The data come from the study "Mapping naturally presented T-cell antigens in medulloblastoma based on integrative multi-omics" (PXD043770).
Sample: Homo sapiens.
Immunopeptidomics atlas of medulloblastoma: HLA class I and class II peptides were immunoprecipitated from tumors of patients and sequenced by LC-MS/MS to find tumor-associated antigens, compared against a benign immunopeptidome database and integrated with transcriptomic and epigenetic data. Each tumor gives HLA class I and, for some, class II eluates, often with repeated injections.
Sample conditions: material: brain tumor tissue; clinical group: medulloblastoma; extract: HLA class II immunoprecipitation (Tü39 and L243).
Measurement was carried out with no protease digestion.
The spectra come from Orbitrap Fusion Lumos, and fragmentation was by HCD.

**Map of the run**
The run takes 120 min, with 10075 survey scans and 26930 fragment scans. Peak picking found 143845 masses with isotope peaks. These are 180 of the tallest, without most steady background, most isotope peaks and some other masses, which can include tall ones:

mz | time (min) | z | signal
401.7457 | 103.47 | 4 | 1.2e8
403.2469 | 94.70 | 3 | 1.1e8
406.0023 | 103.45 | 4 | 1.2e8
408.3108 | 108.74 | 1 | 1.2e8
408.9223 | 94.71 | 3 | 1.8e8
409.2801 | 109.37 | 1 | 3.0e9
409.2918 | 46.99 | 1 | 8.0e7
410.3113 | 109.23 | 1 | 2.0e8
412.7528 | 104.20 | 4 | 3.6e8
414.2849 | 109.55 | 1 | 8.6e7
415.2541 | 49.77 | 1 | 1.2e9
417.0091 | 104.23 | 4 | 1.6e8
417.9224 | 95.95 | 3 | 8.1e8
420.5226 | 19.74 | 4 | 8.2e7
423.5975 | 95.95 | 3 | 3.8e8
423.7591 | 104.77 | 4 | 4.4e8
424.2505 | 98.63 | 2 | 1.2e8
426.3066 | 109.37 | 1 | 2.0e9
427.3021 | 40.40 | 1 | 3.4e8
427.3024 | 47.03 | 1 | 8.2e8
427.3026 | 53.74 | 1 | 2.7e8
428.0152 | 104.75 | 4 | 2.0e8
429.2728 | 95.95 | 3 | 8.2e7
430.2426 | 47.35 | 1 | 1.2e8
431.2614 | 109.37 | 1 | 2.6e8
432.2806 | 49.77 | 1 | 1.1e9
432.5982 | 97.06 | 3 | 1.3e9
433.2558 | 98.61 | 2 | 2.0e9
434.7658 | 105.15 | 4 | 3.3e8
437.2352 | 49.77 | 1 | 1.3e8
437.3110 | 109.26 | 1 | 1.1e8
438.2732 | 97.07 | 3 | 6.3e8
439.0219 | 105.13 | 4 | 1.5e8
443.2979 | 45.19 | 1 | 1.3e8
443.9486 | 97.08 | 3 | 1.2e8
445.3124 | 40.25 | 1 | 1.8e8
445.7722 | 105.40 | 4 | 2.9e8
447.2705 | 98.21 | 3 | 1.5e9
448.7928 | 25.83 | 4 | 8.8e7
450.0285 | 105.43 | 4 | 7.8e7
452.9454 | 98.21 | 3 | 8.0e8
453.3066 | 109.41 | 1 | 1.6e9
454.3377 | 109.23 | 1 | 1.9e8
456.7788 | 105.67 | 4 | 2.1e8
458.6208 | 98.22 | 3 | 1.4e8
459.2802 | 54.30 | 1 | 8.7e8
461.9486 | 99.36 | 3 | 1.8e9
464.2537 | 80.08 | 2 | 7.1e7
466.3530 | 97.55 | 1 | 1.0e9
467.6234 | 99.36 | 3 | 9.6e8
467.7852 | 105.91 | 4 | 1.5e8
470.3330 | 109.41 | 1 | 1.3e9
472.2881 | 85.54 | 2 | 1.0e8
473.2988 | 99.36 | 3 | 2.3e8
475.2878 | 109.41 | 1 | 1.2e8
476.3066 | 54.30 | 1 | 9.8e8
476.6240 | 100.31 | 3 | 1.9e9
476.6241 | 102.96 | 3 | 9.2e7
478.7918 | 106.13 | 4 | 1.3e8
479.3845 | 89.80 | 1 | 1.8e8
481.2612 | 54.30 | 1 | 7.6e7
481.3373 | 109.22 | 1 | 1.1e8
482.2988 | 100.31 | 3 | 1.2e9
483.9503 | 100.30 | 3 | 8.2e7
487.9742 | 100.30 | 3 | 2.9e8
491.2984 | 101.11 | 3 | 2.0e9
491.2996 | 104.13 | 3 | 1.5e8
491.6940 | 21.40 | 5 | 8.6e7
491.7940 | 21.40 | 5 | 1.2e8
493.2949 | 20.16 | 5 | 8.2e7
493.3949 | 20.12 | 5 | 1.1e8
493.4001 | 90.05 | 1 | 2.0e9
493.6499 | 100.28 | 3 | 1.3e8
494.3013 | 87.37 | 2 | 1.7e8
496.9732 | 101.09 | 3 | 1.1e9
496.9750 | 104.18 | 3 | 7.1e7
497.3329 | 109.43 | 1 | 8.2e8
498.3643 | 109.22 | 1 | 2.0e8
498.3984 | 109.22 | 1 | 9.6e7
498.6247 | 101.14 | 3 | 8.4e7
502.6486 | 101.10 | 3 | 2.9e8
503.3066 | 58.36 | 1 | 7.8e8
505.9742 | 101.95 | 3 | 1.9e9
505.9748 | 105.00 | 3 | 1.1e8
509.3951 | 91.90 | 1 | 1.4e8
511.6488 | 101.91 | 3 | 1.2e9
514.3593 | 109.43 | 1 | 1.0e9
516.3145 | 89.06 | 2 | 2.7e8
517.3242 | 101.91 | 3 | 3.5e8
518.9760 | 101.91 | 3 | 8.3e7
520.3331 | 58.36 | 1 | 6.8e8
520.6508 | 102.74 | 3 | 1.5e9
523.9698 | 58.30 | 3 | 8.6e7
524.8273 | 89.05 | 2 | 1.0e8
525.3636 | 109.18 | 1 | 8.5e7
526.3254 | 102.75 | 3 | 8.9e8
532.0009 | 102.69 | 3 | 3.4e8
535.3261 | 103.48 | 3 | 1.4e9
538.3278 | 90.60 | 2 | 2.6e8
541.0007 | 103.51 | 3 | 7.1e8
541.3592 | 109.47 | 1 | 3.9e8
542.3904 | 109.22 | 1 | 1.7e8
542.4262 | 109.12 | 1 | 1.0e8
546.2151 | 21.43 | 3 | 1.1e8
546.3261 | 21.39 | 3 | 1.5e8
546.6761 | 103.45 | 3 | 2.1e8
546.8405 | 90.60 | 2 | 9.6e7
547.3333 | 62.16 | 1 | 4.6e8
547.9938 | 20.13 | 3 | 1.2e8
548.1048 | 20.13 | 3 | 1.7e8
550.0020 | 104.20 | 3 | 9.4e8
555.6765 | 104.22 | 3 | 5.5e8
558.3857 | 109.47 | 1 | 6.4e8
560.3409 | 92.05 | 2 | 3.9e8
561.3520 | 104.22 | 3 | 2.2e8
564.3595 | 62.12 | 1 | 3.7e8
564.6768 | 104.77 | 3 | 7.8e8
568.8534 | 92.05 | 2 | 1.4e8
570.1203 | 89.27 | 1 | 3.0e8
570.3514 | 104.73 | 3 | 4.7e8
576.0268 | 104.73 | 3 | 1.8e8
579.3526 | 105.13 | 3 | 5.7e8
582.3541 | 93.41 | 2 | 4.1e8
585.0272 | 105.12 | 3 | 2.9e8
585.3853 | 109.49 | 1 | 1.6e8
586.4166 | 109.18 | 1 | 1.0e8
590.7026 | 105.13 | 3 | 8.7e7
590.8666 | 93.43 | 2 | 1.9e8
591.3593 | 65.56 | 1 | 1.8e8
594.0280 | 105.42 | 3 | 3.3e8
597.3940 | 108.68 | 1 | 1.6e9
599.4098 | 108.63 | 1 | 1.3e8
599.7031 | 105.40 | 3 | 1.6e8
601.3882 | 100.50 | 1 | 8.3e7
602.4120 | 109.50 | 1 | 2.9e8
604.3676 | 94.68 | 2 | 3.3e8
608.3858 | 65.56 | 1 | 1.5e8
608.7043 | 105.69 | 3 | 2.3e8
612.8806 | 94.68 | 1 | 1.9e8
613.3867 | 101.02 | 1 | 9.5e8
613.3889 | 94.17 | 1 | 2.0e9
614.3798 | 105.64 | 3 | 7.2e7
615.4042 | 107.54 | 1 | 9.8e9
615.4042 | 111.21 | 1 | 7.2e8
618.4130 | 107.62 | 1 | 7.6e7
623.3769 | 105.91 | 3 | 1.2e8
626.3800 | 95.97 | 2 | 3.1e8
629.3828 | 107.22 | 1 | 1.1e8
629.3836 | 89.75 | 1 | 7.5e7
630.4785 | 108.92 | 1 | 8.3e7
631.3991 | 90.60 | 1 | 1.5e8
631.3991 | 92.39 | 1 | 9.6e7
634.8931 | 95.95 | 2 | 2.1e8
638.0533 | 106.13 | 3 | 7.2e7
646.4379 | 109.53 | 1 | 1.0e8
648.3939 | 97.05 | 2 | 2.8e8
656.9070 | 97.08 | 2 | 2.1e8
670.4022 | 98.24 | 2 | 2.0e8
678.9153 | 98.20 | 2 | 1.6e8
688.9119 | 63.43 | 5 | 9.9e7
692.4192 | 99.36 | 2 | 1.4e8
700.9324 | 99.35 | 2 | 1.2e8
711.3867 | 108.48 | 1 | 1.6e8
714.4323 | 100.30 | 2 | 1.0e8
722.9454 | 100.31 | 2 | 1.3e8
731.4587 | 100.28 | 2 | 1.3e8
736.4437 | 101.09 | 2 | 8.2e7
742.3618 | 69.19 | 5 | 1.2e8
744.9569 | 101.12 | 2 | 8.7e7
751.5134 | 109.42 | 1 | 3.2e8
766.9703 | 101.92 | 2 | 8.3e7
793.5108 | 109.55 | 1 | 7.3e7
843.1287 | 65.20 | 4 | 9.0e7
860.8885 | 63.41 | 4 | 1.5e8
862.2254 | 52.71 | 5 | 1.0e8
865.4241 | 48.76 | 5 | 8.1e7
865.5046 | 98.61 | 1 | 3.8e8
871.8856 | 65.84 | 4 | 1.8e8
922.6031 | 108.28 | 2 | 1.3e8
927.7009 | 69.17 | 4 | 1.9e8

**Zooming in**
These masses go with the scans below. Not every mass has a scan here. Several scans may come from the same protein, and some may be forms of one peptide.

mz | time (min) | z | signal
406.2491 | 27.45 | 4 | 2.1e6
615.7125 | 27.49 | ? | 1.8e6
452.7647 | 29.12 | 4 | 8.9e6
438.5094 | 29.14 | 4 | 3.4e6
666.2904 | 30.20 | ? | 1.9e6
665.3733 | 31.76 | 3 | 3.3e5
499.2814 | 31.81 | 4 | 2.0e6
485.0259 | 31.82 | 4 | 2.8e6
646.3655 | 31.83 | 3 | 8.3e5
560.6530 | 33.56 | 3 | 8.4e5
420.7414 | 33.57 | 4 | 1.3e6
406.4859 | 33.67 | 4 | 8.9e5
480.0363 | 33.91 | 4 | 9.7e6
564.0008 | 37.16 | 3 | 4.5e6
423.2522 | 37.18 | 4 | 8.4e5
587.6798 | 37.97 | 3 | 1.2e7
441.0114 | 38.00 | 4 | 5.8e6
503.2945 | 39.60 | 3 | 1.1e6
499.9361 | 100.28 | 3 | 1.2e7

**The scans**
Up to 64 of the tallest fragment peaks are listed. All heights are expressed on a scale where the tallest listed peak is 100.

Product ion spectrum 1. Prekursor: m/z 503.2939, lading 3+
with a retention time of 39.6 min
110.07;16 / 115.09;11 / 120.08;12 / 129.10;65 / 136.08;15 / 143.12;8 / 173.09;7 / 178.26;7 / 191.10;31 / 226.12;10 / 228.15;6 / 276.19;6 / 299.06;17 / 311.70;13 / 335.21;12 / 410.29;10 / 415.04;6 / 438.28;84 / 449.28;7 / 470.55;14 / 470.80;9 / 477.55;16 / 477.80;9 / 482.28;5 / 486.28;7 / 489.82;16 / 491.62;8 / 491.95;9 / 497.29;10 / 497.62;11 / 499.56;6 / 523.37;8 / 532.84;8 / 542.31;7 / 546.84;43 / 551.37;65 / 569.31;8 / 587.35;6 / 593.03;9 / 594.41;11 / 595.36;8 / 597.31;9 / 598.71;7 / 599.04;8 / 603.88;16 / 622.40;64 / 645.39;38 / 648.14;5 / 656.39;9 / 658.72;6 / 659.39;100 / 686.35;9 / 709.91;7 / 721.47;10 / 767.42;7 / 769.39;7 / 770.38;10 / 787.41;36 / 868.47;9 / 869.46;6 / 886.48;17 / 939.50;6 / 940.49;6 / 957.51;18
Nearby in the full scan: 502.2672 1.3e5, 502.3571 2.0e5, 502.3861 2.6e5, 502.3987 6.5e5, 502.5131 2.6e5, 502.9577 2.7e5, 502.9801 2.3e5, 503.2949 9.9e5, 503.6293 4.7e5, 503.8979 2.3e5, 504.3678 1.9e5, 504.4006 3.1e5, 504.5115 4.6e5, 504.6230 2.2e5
Ions assigned: 191.10 [y2], 686.35 [y6], 787.41 [y7], 886.48 [y8], 957.51 [y9], 228.15 [b2], 438.28 [b4], 551.37 [b5], 276.19 [b5 2+], 622.40 [b6], 311.70 [b6 2+], 721.47 [b7], 489.82 [b9 2+], 546.84 [b10 2+], 595.36 [b11 2+], 659.39 [b12 2+], 709.91 [b13 2+], 173.09 [y2-H2O], 769.39 [y7-H2O], 770.38 [y7-NH3], 868.47 [y8-H2O], 869.46 [y8-NH3], 939.50 [y9-H2O], 940.49 [y9-NH3], 410.29 [a4], 523.37 [a5], 594.41 [a6], 497.29 [precursor-H2O 3+], 497.62 [precursor-NH3 3+], 226.12 [internal PQ]
Proposed peptide: RAPIIAVTRNPQTA
P(correct): 0.99

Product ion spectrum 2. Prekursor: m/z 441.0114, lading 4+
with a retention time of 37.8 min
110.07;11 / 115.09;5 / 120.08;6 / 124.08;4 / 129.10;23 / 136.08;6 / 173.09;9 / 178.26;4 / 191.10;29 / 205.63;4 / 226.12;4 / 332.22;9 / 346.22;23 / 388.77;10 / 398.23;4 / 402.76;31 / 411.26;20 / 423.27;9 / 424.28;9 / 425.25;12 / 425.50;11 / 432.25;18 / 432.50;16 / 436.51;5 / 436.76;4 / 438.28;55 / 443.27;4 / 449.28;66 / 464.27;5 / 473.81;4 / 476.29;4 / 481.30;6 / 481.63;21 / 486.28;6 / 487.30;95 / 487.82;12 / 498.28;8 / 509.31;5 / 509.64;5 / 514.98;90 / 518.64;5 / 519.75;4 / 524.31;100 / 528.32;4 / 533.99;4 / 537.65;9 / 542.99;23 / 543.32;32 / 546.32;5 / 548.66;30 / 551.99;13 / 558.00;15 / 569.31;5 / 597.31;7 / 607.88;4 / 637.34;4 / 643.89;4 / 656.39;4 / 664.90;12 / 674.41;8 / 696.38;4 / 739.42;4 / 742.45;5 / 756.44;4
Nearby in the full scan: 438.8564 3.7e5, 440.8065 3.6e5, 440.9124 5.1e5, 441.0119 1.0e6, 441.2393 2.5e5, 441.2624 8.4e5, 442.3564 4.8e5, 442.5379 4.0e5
Compared with scan 1, the neutral mass is about 253.16 Da heavier. The peaks in common include that scan's y2. Shifted by that mass, divided by the ion's charge: scan 1's b2 to 481.30 (b4 here), b5 2+ to 402.76 (b7 2+ here), b6 2+ to 438.28 (b8 2+ here).
Ions assigned: 191.10 [y2], 205.63 [b3 2+], 481.30 [b4], 346.22 [b6 2+], 402.76 [b7 2+], 438.28 [b8 2+], 487.82 [b9 2+], 411.26 [b11 3+], 449.28 [b12 3+], 481.63 [b13 3+], 524.31 [b14 3+], 558.00 [b15 3+], 173.09 [y2-H2O], 464.27 [b4-NH3], 674.41 [b6-NH3], 607.88 [b11-NH3 2+], 664.90 [b12-NH3 2+], 436.51 [precursor-H2O 4+], 226.12 [internal PQ], 436.76 [precursor-H2O 4+ isotope]
Proposed peptide: RPRAPIIAVTRNPQTA
P(correct): 0.99

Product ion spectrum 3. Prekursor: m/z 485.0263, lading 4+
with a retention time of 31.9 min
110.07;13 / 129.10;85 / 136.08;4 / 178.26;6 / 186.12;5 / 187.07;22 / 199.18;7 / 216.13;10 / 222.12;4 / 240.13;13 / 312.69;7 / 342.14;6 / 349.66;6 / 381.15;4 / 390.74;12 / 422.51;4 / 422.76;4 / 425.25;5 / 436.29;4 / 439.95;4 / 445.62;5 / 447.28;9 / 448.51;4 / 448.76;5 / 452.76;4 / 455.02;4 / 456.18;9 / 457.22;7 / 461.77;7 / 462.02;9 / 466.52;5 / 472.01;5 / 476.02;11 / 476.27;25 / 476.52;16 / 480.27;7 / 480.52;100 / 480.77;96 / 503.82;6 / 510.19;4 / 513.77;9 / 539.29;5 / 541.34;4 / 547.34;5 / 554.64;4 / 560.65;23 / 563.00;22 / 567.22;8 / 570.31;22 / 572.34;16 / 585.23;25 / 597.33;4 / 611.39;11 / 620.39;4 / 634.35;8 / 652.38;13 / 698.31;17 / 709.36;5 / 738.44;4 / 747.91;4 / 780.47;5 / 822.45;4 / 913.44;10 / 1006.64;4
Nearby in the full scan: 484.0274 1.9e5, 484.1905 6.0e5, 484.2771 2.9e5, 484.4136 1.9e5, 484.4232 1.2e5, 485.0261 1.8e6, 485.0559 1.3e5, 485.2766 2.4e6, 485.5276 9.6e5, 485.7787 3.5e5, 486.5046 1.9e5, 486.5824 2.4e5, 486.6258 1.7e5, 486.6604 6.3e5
Ions assigned: 342.14 [y3], 456.18 [y4], 585.23 [y5], 698.31 [y6], 349.66 [y6 2+], 913.44 [y8], 457.22 [y8 2+], 513.77 [y9 2+], 570.31 [y10 2+], 634.35 [y11 2+], 747.91 [y13 2+], 560.65 [y15 3+], 452.76 [y16 4+], 620.39 [b11 2+], 187.07 [y2-H2O], 567.22 [y5-H2O], 240.13 [b2-H2O], 425.25 [b4-H2O], 539.29 [b5-H2O], 652.38 [b6-H2O], 780.47 [b7-H2O], 390.74 [b7-H2O 2+], 447.28 [b8-H2O 2+], 1006.64 [b9-H2O], 503.82 [b9-H2O 2+], 547.34 [b10-H2O 2+], 611.39 [b11-H2O 2+], 480.52 [precursor-H2O 4+], 480.77 [precursor-NH3 4+], 186.12 [internal KG], 216.13 [internal SK], 381.15 [internal ENH], 510.19 [internal ENHE], 110.07 [immonium H]
Proposed peptide: EKGKNIKIISKIENHEG
P(correct): 0.99

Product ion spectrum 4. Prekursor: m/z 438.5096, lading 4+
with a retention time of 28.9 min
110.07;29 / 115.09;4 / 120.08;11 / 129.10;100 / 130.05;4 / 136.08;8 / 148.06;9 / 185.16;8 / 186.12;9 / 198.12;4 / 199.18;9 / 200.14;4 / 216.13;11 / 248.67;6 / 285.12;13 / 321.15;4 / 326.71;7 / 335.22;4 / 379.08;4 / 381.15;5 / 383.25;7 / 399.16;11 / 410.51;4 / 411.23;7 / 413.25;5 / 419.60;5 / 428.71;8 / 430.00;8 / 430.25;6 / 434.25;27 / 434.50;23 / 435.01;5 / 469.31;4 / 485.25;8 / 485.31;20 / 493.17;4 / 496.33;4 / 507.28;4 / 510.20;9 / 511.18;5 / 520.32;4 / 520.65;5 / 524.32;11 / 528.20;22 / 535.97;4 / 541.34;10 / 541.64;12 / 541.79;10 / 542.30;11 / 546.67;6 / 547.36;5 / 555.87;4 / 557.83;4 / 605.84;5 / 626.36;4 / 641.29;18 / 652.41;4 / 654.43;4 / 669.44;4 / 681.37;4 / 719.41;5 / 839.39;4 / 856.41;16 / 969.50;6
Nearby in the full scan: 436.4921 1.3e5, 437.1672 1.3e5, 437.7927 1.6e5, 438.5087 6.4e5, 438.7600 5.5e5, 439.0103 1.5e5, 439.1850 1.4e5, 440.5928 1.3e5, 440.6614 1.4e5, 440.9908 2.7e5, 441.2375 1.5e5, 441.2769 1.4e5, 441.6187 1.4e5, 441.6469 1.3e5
Ions assigned: 148.06 [y1], 285.12 [y2], 399.16 [y3], 528.20 [y4], 641.29 [y5], 321.15 [y5 2+], 856.41 [y7], 428.71 [y7 2+], 969.50 [y8], 485.25 [y8 2+], 541.79 [y9 2+], 605.84 [y10 2+], 719.41 [y12 2+], 541.64 [y14 3+], 186.12 [b2], 541.34 [b5], 669.44 [b6], 335.22 [b6 2+], 555.87 [b10 2+], 130.05 [y1-H2O], 381.15 [y3-H2O], 510.20 [y4-H2O], 511.18 [y4-NH3], 839.39 [y7-NH3], 411.23 [b4-NH3], 524.32 [b5-NH3], 652.41 [b6-NH3], 326.71 [b6-NH3 2+], 383.25 [b7-NH3 2+], 547.36 [b10-NH3 2+], 434.25 [precursor-NH3 4+], 198.12 [internal SK-H2O], 216.13 [internal SK], 413.25 [internal GKNI], 469.31 [internal NIKI], 110.07 [immonium H], 434.50 [precursor-NH3 4+ isotope]
Proposed peptide: KGKNIKIISKIENHE
P(correct): 0.99

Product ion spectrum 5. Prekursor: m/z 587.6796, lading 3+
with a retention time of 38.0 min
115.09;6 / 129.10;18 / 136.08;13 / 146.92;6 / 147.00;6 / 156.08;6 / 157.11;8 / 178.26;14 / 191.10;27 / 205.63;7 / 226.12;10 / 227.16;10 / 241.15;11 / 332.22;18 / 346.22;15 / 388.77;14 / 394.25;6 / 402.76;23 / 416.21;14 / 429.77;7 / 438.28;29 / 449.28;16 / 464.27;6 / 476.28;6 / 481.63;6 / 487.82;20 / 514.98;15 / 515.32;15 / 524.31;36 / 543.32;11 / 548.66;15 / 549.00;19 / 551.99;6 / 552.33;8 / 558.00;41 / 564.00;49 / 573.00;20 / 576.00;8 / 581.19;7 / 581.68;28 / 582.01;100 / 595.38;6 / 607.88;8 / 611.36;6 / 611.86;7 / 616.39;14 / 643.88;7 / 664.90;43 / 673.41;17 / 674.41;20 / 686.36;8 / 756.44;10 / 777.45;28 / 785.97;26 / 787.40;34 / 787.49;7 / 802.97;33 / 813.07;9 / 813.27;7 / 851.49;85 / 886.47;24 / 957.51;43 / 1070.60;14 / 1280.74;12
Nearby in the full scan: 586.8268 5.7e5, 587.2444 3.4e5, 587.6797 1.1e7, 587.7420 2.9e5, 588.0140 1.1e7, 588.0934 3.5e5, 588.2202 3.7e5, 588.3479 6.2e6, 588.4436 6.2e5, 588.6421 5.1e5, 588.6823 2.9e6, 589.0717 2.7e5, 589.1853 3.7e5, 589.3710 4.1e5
The same neutral mass as scan 2, in a different charge state and at about the same time. Recurring here: scan 2's b3 2+, b6 2+, b7 2+, b8 2+, b9 2+ and y2.
Ions assigned: 191.10 [y2], 416.21 [y4], 686.36 [y6], 787.40 [y7], 886.47 [y8], 957.51 [y9], 1070.60 [y10], 1280.74 [y12], 802.97 [y15 2+], 205.63 [b3 2+], 241.15 [b4 2+], 346.22 [b6 2+], 402.76 [b7 2+], 438.28 [b8 2+], 487.82 [b9 2+], 616.39 [b11 2+], 673.41 [b12 2+], 785.97 [b14 2+], 464.27 [b4-NH3], 674.41 [b6-NH3], 787.49 [b7-NH3], 394.25 [b7-NH3 2+], 429.77 [b8-NH3 2+], 607.88 [b11-NH3 2+], 664.90 [b12-NH3 2+], 777.45 [b14-NH3 2+], 581.68 [precursor-H2O 3+], 582.01 [precursor-NH3 3+], 226.12 [internal PQ], 595.38 [internal PIIAVT]
Proposed peptide: RPRAPIIAVTRNPQTA
P(correct): 0.99

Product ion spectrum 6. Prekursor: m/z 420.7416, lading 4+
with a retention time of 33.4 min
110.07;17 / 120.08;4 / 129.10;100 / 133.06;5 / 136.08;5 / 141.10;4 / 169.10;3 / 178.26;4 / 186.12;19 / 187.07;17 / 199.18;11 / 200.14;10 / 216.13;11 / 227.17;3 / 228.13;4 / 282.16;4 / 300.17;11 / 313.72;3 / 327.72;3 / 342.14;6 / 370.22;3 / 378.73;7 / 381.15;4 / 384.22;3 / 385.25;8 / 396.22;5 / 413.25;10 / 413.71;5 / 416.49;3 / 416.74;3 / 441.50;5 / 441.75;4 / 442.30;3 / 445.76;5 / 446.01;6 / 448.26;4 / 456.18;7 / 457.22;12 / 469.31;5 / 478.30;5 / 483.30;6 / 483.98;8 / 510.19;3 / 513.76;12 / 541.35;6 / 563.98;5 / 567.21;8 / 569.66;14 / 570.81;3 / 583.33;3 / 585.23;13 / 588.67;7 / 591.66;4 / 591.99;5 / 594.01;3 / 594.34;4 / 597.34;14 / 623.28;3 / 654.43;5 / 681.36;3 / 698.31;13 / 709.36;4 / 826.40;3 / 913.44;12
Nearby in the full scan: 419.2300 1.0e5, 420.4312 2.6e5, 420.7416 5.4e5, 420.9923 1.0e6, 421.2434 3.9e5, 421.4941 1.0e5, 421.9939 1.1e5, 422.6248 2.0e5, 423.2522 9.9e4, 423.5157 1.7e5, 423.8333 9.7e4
Relative to scan 3, this peptide measures about 257.14 Da lighter. Shared peaks include that scan's y3, y4, y5, y6, y8, y8 2+ and y9 2+.
Ions assigned: 342.14 [y3], 456.18 [y4], 585.23 [y5], 698.31 [y6], 826.40 [y7], 413.71 [y7 2+], 913.44 [y8], 457.22 [y8 2+], 513.76 [y9 2+], 186.12 [b2], 300.17 [b3], 413.25 [b4], 541.35 [b5], 654.43 [b6], 327.72 [b6 2+], 187.07 [y2-H2O], 567.21 [y5-H2O], 169.10 [b2-NH3], 282.16 [b3-H2O], 396.22 [b4-NH3], 385.25 [a4], 416.49 [precursor-NH3 4+], 381.15 [internal ENH], 442.30 [internal KIIS], 469.31 [internal NIKI], 510.19 [internal ENHE], 110.07 [immonium H], 416.74 [precursor-NH3 4+ isotope]
Proposed peptide: GKNIKIISKIENHEG
P(correct): 0.99

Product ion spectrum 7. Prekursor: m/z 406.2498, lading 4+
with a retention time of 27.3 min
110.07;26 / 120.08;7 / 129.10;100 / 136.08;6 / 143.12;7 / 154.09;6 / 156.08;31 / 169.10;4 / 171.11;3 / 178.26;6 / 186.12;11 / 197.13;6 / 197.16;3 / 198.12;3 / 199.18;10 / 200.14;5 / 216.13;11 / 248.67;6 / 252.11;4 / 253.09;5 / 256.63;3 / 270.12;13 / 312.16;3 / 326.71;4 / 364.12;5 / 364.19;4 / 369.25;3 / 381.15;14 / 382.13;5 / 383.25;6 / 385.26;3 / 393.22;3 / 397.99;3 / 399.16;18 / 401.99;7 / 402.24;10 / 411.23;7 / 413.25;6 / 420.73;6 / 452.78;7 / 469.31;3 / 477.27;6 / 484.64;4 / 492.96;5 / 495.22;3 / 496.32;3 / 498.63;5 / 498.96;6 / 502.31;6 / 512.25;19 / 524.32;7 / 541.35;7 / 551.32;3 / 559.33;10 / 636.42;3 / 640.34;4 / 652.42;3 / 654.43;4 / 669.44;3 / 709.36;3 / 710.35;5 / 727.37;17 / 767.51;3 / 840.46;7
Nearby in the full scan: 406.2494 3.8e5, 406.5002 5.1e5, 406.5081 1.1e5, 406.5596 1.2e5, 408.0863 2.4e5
Relative to scan 4, this peptide measures about 129.04 Da lighter. The peaks in common include scan 4's b2 and b6. Moved by the same mass, divided by the ion's charge: that scan's y2 to 156.08 (y1 here), y3 to 270.12 (y2 here), y4 to 399.16 (y3 here), y5 to 512.25 (y4 here), y5 2+ to 256.63 (y4 2+ here).
Ions assigned: 156.08 [y1], 270.12 [y2], 399.16 [y3], 512.25 [y4], 256.63 [y4 2+], 640.34 [y5], 727.37 [y6], 364.19 [y6 2+], 840.46 [y7], 420.73 [y7 2+], 477.27 [y8 2+], 498.63 [y13 3+], 186.12 [b2], 669.44 [b6], 252.11 [y2-H2O], 253.09 [y2-NH3], 381.15 [y3-H2O], 382.13 [y3-NH3], 495.22 [y4-NH3], 312.16 [y5-NH3 2+], 709.36 [y6-H2O], 710.35 [y6-NH3], 169.10 [b2-NH3], 411.23 [b4-NH3], 524.32 [b5-NH3], 652.42 [b6-NH3], 326.71 [b6-NH3 2+], 383.25 [b7-NH3 2+], 401.99 [precursor-NH3 4+], 198.12 [internal SK-H2O], 216.13 [internal SK], 413.25 [internal GKNI], 469.31 [internal NIKI], 110.07 [immonium H], 402.24 [precursor-NH3 4+ isotope], 498.96 [y13 3+ isotope]
Proposed peptide: KGKNIKIISKIENH
P(correct): 0.99

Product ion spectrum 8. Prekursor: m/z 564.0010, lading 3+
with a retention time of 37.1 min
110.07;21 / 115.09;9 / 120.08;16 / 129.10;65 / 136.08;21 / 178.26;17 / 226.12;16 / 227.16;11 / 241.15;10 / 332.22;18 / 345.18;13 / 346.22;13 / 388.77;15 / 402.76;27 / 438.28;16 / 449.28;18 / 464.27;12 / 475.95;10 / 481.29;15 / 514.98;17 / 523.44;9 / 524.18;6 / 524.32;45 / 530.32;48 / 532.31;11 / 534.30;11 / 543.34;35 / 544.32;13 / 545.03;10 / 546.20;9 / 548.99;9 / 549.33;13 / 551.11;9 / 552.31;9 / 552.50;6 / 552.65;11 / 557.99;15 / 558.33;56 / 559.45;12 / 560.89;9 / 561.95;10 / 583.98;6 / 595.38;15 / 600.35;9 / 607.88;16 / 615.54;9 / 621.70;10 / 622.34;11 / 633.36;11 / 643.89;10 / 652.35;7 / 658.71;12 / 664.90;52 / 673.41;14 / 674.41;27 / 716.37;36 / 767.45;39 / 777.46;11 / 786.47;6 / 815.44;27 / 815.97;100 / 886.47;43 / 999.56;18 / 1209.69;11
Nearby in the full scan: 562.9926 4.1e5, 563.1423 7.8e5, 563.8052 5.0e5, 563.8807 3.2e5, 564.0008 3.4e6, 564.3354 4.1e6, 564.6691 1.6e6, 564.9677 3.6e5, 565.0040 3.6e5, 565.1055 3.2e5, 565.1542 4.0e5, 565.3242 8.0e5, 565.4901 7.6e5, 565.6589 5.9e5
Relative to scan 2, this peptide measures about 71.04 Da lighter. The peaks in common include that scan's b6 2+, b7 2+ and b8 2+.
Ions assigned: 345.18 [y3], 716.37 [y6], 815.44 [y7], 886.47 [y8], 999.56 [y9], 1209.69 [y11], 767.45 [y14 2+], 241.15 [b4 2+], 346.22 [b6 2+], 402.76 [b7 2+], 438.28 [b8 2+], 673.41 [b12 2+], 464.27 [b4-NH3], 674.41 [b6-NH3], 607.88 [b11-NH3 2+], 664.90 [b12-NH3 2+], 777.46 [b14-NH3 2+], 557.99 [precursor-H2O 3+], 558.33 [precursor-NH3 3+], 595.38 [internal PIIAVT]
Proposed peptide: RPRAPIIAVTRNPQT
P(correct): 0.99

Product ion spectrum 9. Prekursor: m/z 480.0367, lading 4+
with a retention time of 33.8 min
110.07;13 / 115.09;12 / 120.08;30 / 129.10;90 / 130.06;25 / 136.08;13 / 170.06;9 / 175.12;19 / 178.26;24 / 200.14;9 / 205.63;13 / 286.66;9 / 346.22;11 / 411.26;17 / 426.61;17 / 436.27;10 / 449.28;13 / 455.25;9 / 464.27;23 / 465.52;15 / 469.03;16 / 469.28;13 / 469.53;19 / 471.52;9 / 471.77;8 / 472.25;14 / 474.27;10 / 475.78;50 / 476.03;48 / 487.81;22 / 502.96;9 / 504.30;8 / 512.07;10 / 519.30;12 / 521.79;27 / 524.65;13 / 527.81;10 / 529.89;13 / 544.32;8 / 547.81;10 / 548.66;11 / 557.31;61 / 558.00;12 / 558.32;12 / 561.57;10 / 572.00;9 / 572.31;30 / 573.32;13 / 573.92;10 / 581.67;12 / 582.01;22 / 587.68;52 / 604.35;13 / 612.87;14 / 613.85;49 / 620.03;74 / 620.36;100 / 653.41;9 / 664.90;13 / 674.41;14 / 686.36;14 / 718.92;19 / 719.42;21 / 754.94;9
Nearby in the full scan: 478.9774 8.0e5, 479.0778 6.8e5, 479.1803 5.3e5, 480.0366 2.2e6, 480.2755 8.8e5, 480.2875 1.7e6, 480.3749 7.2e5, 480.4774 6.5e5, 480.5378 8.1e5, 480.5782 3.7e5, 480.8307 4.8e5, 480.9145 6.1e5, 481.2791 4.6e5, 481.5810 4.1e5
Against scan 5, this peptide measures about 156.10 Da heavier. Recurring here: that scan's b3 2+, b6 2+ and b9 2+. Moved by the same mass: scan 5's y4 to 572.31 (y5 here).
Ions assigned: 175.12 [y1], 572.31 [y5], 286.66 [y5 2+], 686.36 [y6], 472.25 [y8 2+], 521.79 [y9 2+], 557.31 [y10 2+], 613.85 [y11 2+], 718.92 [y13 2+], 587.68 [y16 3+], 205.63 [b3 2+], 346.22 [b6 2+], 487.81 [b9 2+], 411.26 [b11 3+], 449.28 [b12 3+], 558.00 [b15 3+], 581.67 [b16 3+], 464.27 [b4-NH3], 674.41 [b6-NH3], 664.90 [b12-NH3 2+], 475.78 [precursor-NH3 4+], 476.03 [precursor-NH3 4+ isotope], 582.01 [b16 3+ isotope], 719.42 [y13 2+ isotope]
Proposed peptide: RPRAPIIAVTRNPQTAR
P(correct): 0.99

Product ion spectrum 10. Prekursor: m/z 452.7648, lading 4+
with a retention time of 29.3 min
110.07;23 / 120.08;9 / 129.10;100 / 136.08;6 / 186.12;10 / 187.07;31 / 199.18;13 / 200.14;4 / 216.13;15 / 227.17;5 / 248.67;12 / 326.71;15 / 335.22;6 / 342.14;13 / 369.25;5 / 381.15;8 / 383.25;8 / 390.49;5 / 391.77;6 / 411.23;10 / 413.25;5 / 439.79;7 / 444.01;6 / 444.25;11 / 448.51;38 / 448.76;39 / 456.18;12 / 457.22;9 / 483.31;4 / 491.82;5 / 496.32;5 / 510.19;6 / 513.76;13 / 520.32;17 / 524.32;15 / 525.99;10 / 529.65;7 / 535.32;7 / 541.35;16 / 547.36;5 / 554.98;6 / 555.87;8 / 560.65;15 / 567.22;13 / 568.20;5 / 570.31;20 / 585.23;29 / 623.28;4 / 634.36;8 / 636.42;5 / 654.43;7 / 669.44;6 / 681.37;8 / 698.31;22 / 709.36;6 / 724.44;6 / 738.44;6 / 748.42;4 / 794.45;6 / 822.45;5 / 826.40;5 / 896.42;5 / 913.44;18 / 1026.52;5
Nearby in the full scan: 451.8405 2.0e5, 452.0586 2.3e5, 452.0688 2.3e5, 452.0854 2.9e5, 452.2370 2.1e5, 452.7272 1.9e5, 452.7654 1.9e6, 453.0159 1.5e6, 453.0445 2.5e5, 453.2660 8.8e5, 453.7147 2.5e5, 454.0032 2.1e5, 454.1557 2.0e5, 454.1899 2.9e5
Relative to scan 4, this peptide measures about 57.02 Da heavier. Shared peaks include scan 4's b2, b5, b6, b6 2+ and b10 2+. Shifted by that mass: that scan's y2 to 342.14 (y3 here), y3 to 456.18 (y4 here), y4 to 585.23 (y5 here), y5 to 698.31 (y6 here), y7 to 913.44 (y8 here).
Ions assigned: 342.14 [y3], 456.18 [y4], 585.23 [y5], 698.31 [y6], 826.40 [y7], 913.44 [y8], 457.22 [y8 2+], 1026.52 [y9], 513.76 [y9 2+], 570.31 [y10 2+], 634.36 [y11 2+], 560.65 [y15 3+], 186.12 [b2], 541.35 [b5], 669.44 [b6], 335.22 [b6 2+], 391.77 [b7 2+], 491.82 [b9 2+], 555.87 [b10 2+], 535.32 [b14 3+], 187.07 [y2-H2O], 567.22 [y5-H2O], 568.20 [y5-NH3], 896.42 [y8-NH3], 411.23 [b4-NH3], 524.32 [b5-NH3], 326.71 [b6-NH3 2+], 383.25 [b7-NH3 2+], 439.79 [b8-NH3 2+], 483.31 [b9-NH3 2+], 547.36 [b10-NH3 2+], 448.51 [precursor-NH3 4+], 199.18 [internal II-CO], 216.13 [internal SK], 227.17 [internal II], 381.15 [internal ENH], 413.25 [internal GKNI], 510.19 [internal ENHE], 110.07 [immonium H], 448.76 [precursor-NH3 4+ isotope]
Proposed peptide: KGKNIKIISKIENHEG
P(correct): 0.99

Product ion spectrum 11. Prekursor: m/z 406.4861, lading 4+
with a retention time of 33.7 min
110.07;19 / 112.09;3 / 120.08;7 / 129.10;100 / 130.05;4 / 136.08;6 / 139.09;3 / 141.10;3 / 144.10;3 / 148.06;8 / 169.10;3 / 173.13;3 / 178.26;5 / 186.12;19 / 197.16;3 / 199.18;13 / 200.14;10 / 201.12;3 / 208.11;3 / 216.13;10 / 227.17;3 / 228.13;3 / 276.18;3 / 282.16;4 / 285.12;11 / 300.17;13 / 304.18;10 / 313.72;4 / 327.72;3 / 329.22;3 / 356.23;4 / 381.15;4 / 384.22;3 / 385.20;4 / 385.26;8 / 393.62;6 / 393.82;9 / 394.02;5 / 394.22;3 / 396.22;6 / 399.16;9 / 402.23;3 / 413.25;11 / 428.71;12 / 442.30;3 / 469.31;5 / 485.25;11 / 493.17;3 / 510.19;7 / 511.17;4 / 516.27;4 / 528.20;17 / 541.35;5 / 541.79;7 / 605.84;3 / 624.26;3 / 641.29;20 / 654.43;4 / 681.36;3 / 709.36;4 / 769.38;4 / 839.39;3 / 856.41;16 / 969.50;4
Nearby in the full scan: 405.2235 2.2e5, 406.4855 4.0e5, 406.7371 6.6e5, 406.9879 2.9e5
Compared with scan 6, the neutral mass is about 57.02 Da lighter. Recurring here: that scan's b2, b3, b4, b5, b6 and b6 2+. Shifted by that mass: scan 6's y3 to 285.12 (y2 here), y4 to 399.16 (y3 here), y5 to 528.20 (y4 here), y6 to 641.29 (y5 here), y7 to 769.38 (y6 here).
Ions assigned: 148.06 [y1], 285.12 [y2], 399.16 [y3], 528.20 [y4], 641.29 [y5], 769.38 [y6], 385.20 [y6 2+], 856.41 [y7], 428.71 [y7 2+], 969.50 [y8], 485.25 [y8 2+], 541.79 [y9 2+], 605.84 [y10 2+], 186.12 [b2], 300.17 [b3], 413.25 [b4], 541.35 [b5], 654.43 [b6], 327.72 [b6 2+], 130.05 [y1-H2O], 381.15 [y3-H2O], 510.19 [y4-H2O], 511.17 [y4-NH3], 624.26 [y5-NH3], 839.39 [y7-NH3], 169.10 [b2-NH3], 282.16 [b3-H2O], 396.22 [b4-NH3], 385.26 [a4], 402.23 [precursor-NH3 4+], 173.13 [internal IS-CO], 199.18 [internal II-CO], 200.14 [internal NI-CO], 201.12 [internal IS], 216.13 [internal SK], 227.17 [internal II], 228.13 [internal NI], 329.22 [internal ISK], 356.23 [internal KNI], 442.30 [internal KIIS], 469.31 [internal NIKI], 110.07 [immonium H]
Proposed peptide: GKNIKIISKIENHE
P(correct): 0.99

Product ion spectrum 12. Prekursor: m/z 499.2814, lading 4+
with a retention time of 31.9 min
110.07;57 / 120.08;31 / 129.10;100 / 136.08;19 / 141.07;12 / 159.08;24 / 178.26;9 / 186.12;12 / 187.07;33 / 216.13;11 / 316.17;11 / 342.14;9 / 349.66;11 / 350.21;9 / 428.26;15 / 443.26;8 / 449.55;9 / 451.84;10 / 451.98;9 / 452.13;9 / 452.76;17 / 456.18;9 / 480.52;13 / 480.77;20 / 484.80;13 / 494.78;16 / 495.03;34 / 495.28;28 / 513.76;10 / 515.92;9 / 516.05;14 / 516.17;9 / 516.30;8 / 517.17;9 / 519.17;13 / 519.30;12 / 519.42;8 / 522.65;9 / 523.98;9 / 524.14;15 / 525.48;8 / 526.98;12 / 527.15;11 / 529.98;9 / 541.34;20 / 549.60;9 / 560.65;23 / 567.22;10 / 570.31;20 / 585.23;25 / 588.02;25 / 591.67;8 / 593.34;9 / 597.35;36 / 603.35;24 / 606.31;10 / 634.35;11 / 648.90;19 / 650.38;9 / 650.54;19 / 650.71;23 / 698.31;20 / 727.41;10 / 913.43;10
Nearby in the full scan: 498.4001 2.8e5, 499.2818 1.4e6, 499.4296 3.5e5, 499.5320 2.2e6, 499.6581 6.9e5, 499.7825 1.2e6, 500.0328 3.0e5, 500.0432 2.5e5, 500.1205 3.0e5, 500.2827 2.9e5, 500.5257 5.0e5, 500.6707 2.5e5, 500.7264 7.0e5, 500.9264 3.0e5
Compared with scan 3, this peptide measures about 57.02 Da heavier. Shared peaks include scan 3's y6, y6 2+, y8, y9 2+, y10 2+, y11 2+, y15 3+ and y16 4+. Shifted by that mass, divided by the ion's charge: scan 3's b11 2+ to 648.90 (b12 2+ here).
Ions assigned: 342.14 [y3], 456.18 [y4], 585.23 [y5], 698.31 [y6], 349.66 [y6 2+], 913.43 [y8], 513.76 [y9 2+], 570.31 [y10 2+], 634.35 [y11 2+], 560.65 [y15 3+], 603.35 [y16 3+], 452.76 [y16 4+], 187.07 [b2], 727.41 [b7], 428.26 [b8 2+], 484.80 [b9 2+], 541.34 [b10 2+], 648.90 [b12 2+], 597.35 [b16 3+], 567.22 [y5-H2O], 159.08 [a2], 494.78 [precursor-H2O 4+], 495.03 [precursor-NH3 4+], 186.12 [internal KG], 216.13 [internal SK], 443.26 [internal EKGK], 110.07 [immonium H], 495.28 [precursor-NH3 4+ isotope]
Proposed peptide: GEKGKNIKIISKIENHEG
P(correct): 0.99

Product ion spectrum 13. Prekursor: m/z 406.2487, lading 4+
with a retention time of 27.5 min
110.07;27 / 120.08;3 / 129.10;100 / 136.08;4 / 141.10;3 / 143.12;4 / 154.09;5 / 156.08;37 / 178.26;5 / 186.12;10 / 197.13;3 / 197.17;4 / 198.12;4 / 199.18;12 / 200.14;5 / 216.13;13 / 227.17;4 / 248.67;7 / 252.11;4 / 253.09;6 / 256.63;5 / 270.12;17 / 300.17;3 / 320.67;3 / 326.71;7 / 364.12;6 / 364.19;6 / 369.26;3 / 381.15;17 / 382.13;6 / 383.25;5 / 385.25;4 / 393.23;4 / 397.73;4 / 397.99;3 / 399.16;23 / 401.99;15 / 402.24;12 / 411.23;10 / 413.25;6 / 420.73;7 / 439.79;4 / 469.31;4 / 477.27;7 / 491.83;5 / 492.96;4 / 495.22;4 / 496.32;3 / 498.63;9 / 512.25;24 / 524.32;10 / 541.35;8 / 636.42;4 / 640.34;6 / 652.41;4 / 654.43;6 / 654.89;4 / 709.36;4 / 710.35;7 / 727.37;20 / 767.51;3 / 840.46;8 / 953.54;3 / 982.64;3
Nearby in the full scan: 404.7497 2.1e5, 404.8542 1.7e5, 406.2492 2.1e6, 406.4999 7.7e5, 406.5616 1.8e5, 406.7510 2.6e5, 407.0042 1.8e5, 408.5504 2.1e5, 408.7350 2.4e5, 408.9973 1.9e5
The same precursor as scan 7 and at about the same time. Shared peaks include that scan's y4 2+, y5, y6, y6 2+, y7, y7 2+, y8 2+ and y13 3+.
Ions assigned: 156.08 [y1], 270.12 [y2], 399.16 [y3], 512.25 [y4], 256.63 [y4 2+], 640.34 [y5], 320.67 [y5 2+], 727.37 [y6], 364.19 [y6 2+], 840.46 [y7], 420.73 [y7 2+], 953.54 [y8], 477.27 [y8 2+], 654.89 [y11 2+], 498.63 [y13 3+], 186.12 [b2], 541.35 [b5], 982.64 [b9], 491.83 [b9 2+], 252.11 [y2-H2O], 253.09 [y2-NH3], 381.15 [y3-H2O], 382.13 [y3-NH3], 495.22 [y4-NH3], 709.36 [y6-H2O], 710.35 [y6-NH3], 411.23 [b4-NH3], 524.32 [b5-NH3], 652.41 [b6-NH3], 326.71 [b6-NH3 2+], 383.25 [b7-NH3 2+], 439.79 [b8-NH3 2+], 401.99 [precursor-NH3 4+], 198.12 [internal SK-H2O], 199.18 [internal II-CO], 216.13 [internal SK], 227.17 [internal II], 300.17 [internal GKN], 413.25 [internal GKNI], 469.31 [internal NIKI], 110.07 [immonium H], 402.24 [precursor-NH3 4+ isotope]
Proposed peptide: KGKNIKIISKIENH
P(correct): 0.99

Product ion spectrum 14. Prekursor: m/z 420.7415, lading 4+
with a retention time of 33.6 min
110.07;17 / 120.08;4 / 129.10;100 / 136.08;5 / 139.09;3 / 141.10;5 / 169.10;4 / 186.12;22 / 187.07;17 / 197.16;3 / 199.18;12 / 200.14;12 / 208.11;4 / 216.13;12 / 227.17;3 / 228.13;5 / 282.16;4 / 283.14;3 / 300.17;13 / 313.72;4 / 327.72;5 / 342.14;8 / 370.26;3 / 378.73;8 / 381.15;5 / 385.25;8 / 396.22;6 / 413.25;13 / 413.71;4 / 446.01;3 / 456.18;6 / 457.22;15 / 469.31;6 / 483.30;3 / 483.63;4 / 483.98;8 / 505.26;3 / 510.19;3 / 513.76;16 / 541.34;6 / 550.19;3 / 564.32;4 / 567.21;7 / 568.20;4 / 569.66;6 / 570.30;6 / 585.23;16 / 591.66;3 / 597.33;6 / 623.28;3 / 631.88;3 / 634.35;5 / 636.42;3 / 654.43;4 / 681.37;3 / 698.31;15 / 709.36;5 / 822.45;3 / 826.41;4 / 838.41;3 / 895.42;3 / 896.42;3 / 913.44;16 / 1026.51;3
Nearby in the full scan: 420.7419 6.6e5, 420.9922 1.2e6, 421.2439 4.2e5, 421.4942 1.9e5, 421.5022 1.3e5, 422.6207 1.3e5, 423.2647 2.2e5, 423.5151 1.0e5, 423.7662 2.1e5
The same precursor as scan 6 and at about the same time. Shared peaks include that scan's y4, y5, y6, y7, y7 2+, y8, y8 2+ and y9 2+.
Ions assigned: 342.14 [y3], 456.18 [y4], 585.23 [y5], 698.31 [y6], 826.41 [y7], 413.71 [y7 2+], 913.44 [y8], 457.22 [y8 2+], 1026.51 [y9], 513.76 [y9 2+], 570.30 [y10 2+], 634.35 [y11 2+], 186.12 [b2], 300.17 [b3], 413.25 [b4], 541.34 [b5], 654.43 [b6], 327.72 [b6 2+], 187.07 [y2-H2O], 567.21 [y5-H2O], 568.20 [y5-NH3], 895.42 [y8-H2O], 896.42 [y8-NH3], 505.26 [y9-NH3 2+], 169.10 [b2-NH3], 282.16 [b3-H2O], 283.14 [b3-NH3], 396.22 [b4-NH3], 636.42 [b6-H2O], 385.25 [a4], 199.18 [internal II-CO], 200.14 [internal NI-CO], 216.13 [internal SK], 227.17 [internal II], 228.13 [internal NI], 381.15 [internal ENH], 469.31 [internal NIKI], 510.19 [internal ENHE], 110.07 [immonium H]
Proposed peptide: GKNIKIISKIENHEG
P(correct): 0.98

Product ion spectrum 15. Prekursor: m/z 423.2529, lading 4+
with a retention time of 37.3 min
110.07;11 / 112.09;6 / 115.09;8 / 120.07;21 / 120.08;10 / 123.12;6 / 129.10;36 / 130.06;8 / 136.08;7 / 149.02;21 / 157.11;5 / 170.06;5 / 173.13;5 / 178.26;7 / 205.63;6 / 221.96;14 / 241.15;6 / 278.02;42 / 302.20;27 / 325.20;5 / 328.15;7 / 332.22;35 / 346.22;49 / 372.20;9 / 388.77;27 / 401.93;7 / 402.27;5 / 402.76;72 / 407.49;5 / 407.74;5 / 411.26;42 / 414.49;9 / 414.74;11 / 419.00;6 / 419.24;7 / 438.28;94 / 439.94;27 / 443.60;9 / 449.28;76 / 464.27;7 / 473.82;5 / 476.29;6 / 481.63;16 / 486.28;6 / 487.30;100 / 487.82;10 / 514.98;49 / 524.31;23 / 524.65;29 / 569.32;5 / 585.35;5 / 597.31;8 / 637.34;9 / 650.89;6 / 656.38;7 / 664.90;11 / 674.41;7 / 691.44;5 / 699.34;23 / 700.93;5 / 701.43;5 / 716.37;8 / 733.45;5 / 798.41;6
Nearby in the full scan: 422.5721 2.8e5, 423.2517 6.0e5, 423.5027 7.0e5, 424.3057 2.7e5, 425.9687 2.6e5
The same neutral mass as scan 8, at another charge and at about the same time. Recurring here: scan 8's b4 2+, b6 2+, b7 2+, b8 2+ and y6.
Ions assigned: 120.07 [y1], 716.37 [y6], 205.63 [b3 2+], 241.15 [b4 2+], 691.44 [b6], 346.22 [b6 2+], 402.76 [b7 2+], 438.28 [b8 2+], 487.82 [b9 2+], 411.26 [b11 3+], 449.28 [b12 3+], 481.63 [b13 3+], 524.31 [b14 3+], 328.15 [y3-NH3], 597.31 [y5-H2O], 699.34 [y6-NH3], 798.41 [y7-NH3], 464.27 [b4-NH3], 674.41 [b6-NH3], 664.90 [b12-NH3 2+], 419.00 [precursor-NH3 4+], 325.20 [internal PRA], 372.20 [internal TRN], 112.09 [immonium R-NH3], 419.24 [precursor-NH3 4+ isotope], 524.65 [b14 3+ isotope]
Proposed peptide: RPRAPIIAVTRNPQT
P(correct): 0.99

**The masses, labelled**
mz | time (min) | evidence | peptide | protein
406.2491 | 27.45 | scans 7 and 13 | KGKNIKIISKIENH | PKM
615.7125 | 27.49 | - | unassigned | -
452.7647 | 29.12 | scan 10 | KGKNIKIISKIENHEG | PKM
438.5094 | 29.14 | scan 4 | KGKNIKIISKIENHE | PKM
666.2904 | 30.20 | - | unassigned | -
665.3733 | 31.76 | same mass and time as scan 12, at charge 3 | GEKGKNIKIISKIENHEG | PKM
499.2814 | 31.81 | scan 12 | GEKGKNIKIISKIENHEG | PKM
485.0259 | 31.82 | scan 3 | EKGKNIKIISKIENHEG | PKM
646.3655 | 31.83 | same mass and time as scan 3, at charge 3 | EKGKNIKIISKIENHEG | PKM
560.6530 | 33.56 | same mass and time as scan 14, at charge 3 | GKNIKIISKIENHEG | PKM
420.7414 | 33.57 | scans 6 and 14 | GKNIKIISKIENHEG | PKM
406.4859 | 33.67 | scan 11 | GKNIKIISKIENHE | PKM
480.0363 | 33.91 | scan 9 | RPRAPIIAVTRNPQTAR | PKM
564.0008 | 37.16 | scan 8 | RPRAPIIAVTRNPQT | PKM
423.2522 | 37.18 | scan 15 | RPRAPIIAVTRNPQT | PKM
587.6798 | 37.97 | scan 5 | RPRAPIIAVTRNPQTA | PKM
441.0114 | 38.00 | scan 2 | RPRAPIIAVTRNPQTA | PKM
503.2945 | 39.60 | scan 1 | RAPIIAVTRNPQTA | PKM
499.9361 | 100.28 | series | likely a PEG-type polymer or detergent, one of a series 44.026 Da apart in neutral mass | -

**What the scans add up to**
- Scans 1, 2, 3, 4, 5, 6, 7, 8, 9, 10, 11, 12, 13, 14 and 15: 11 peptides of Pyruvate kinase PKM (PKM, P14618). These scans cover residues 259-276 and 445-461 of its 531 residues.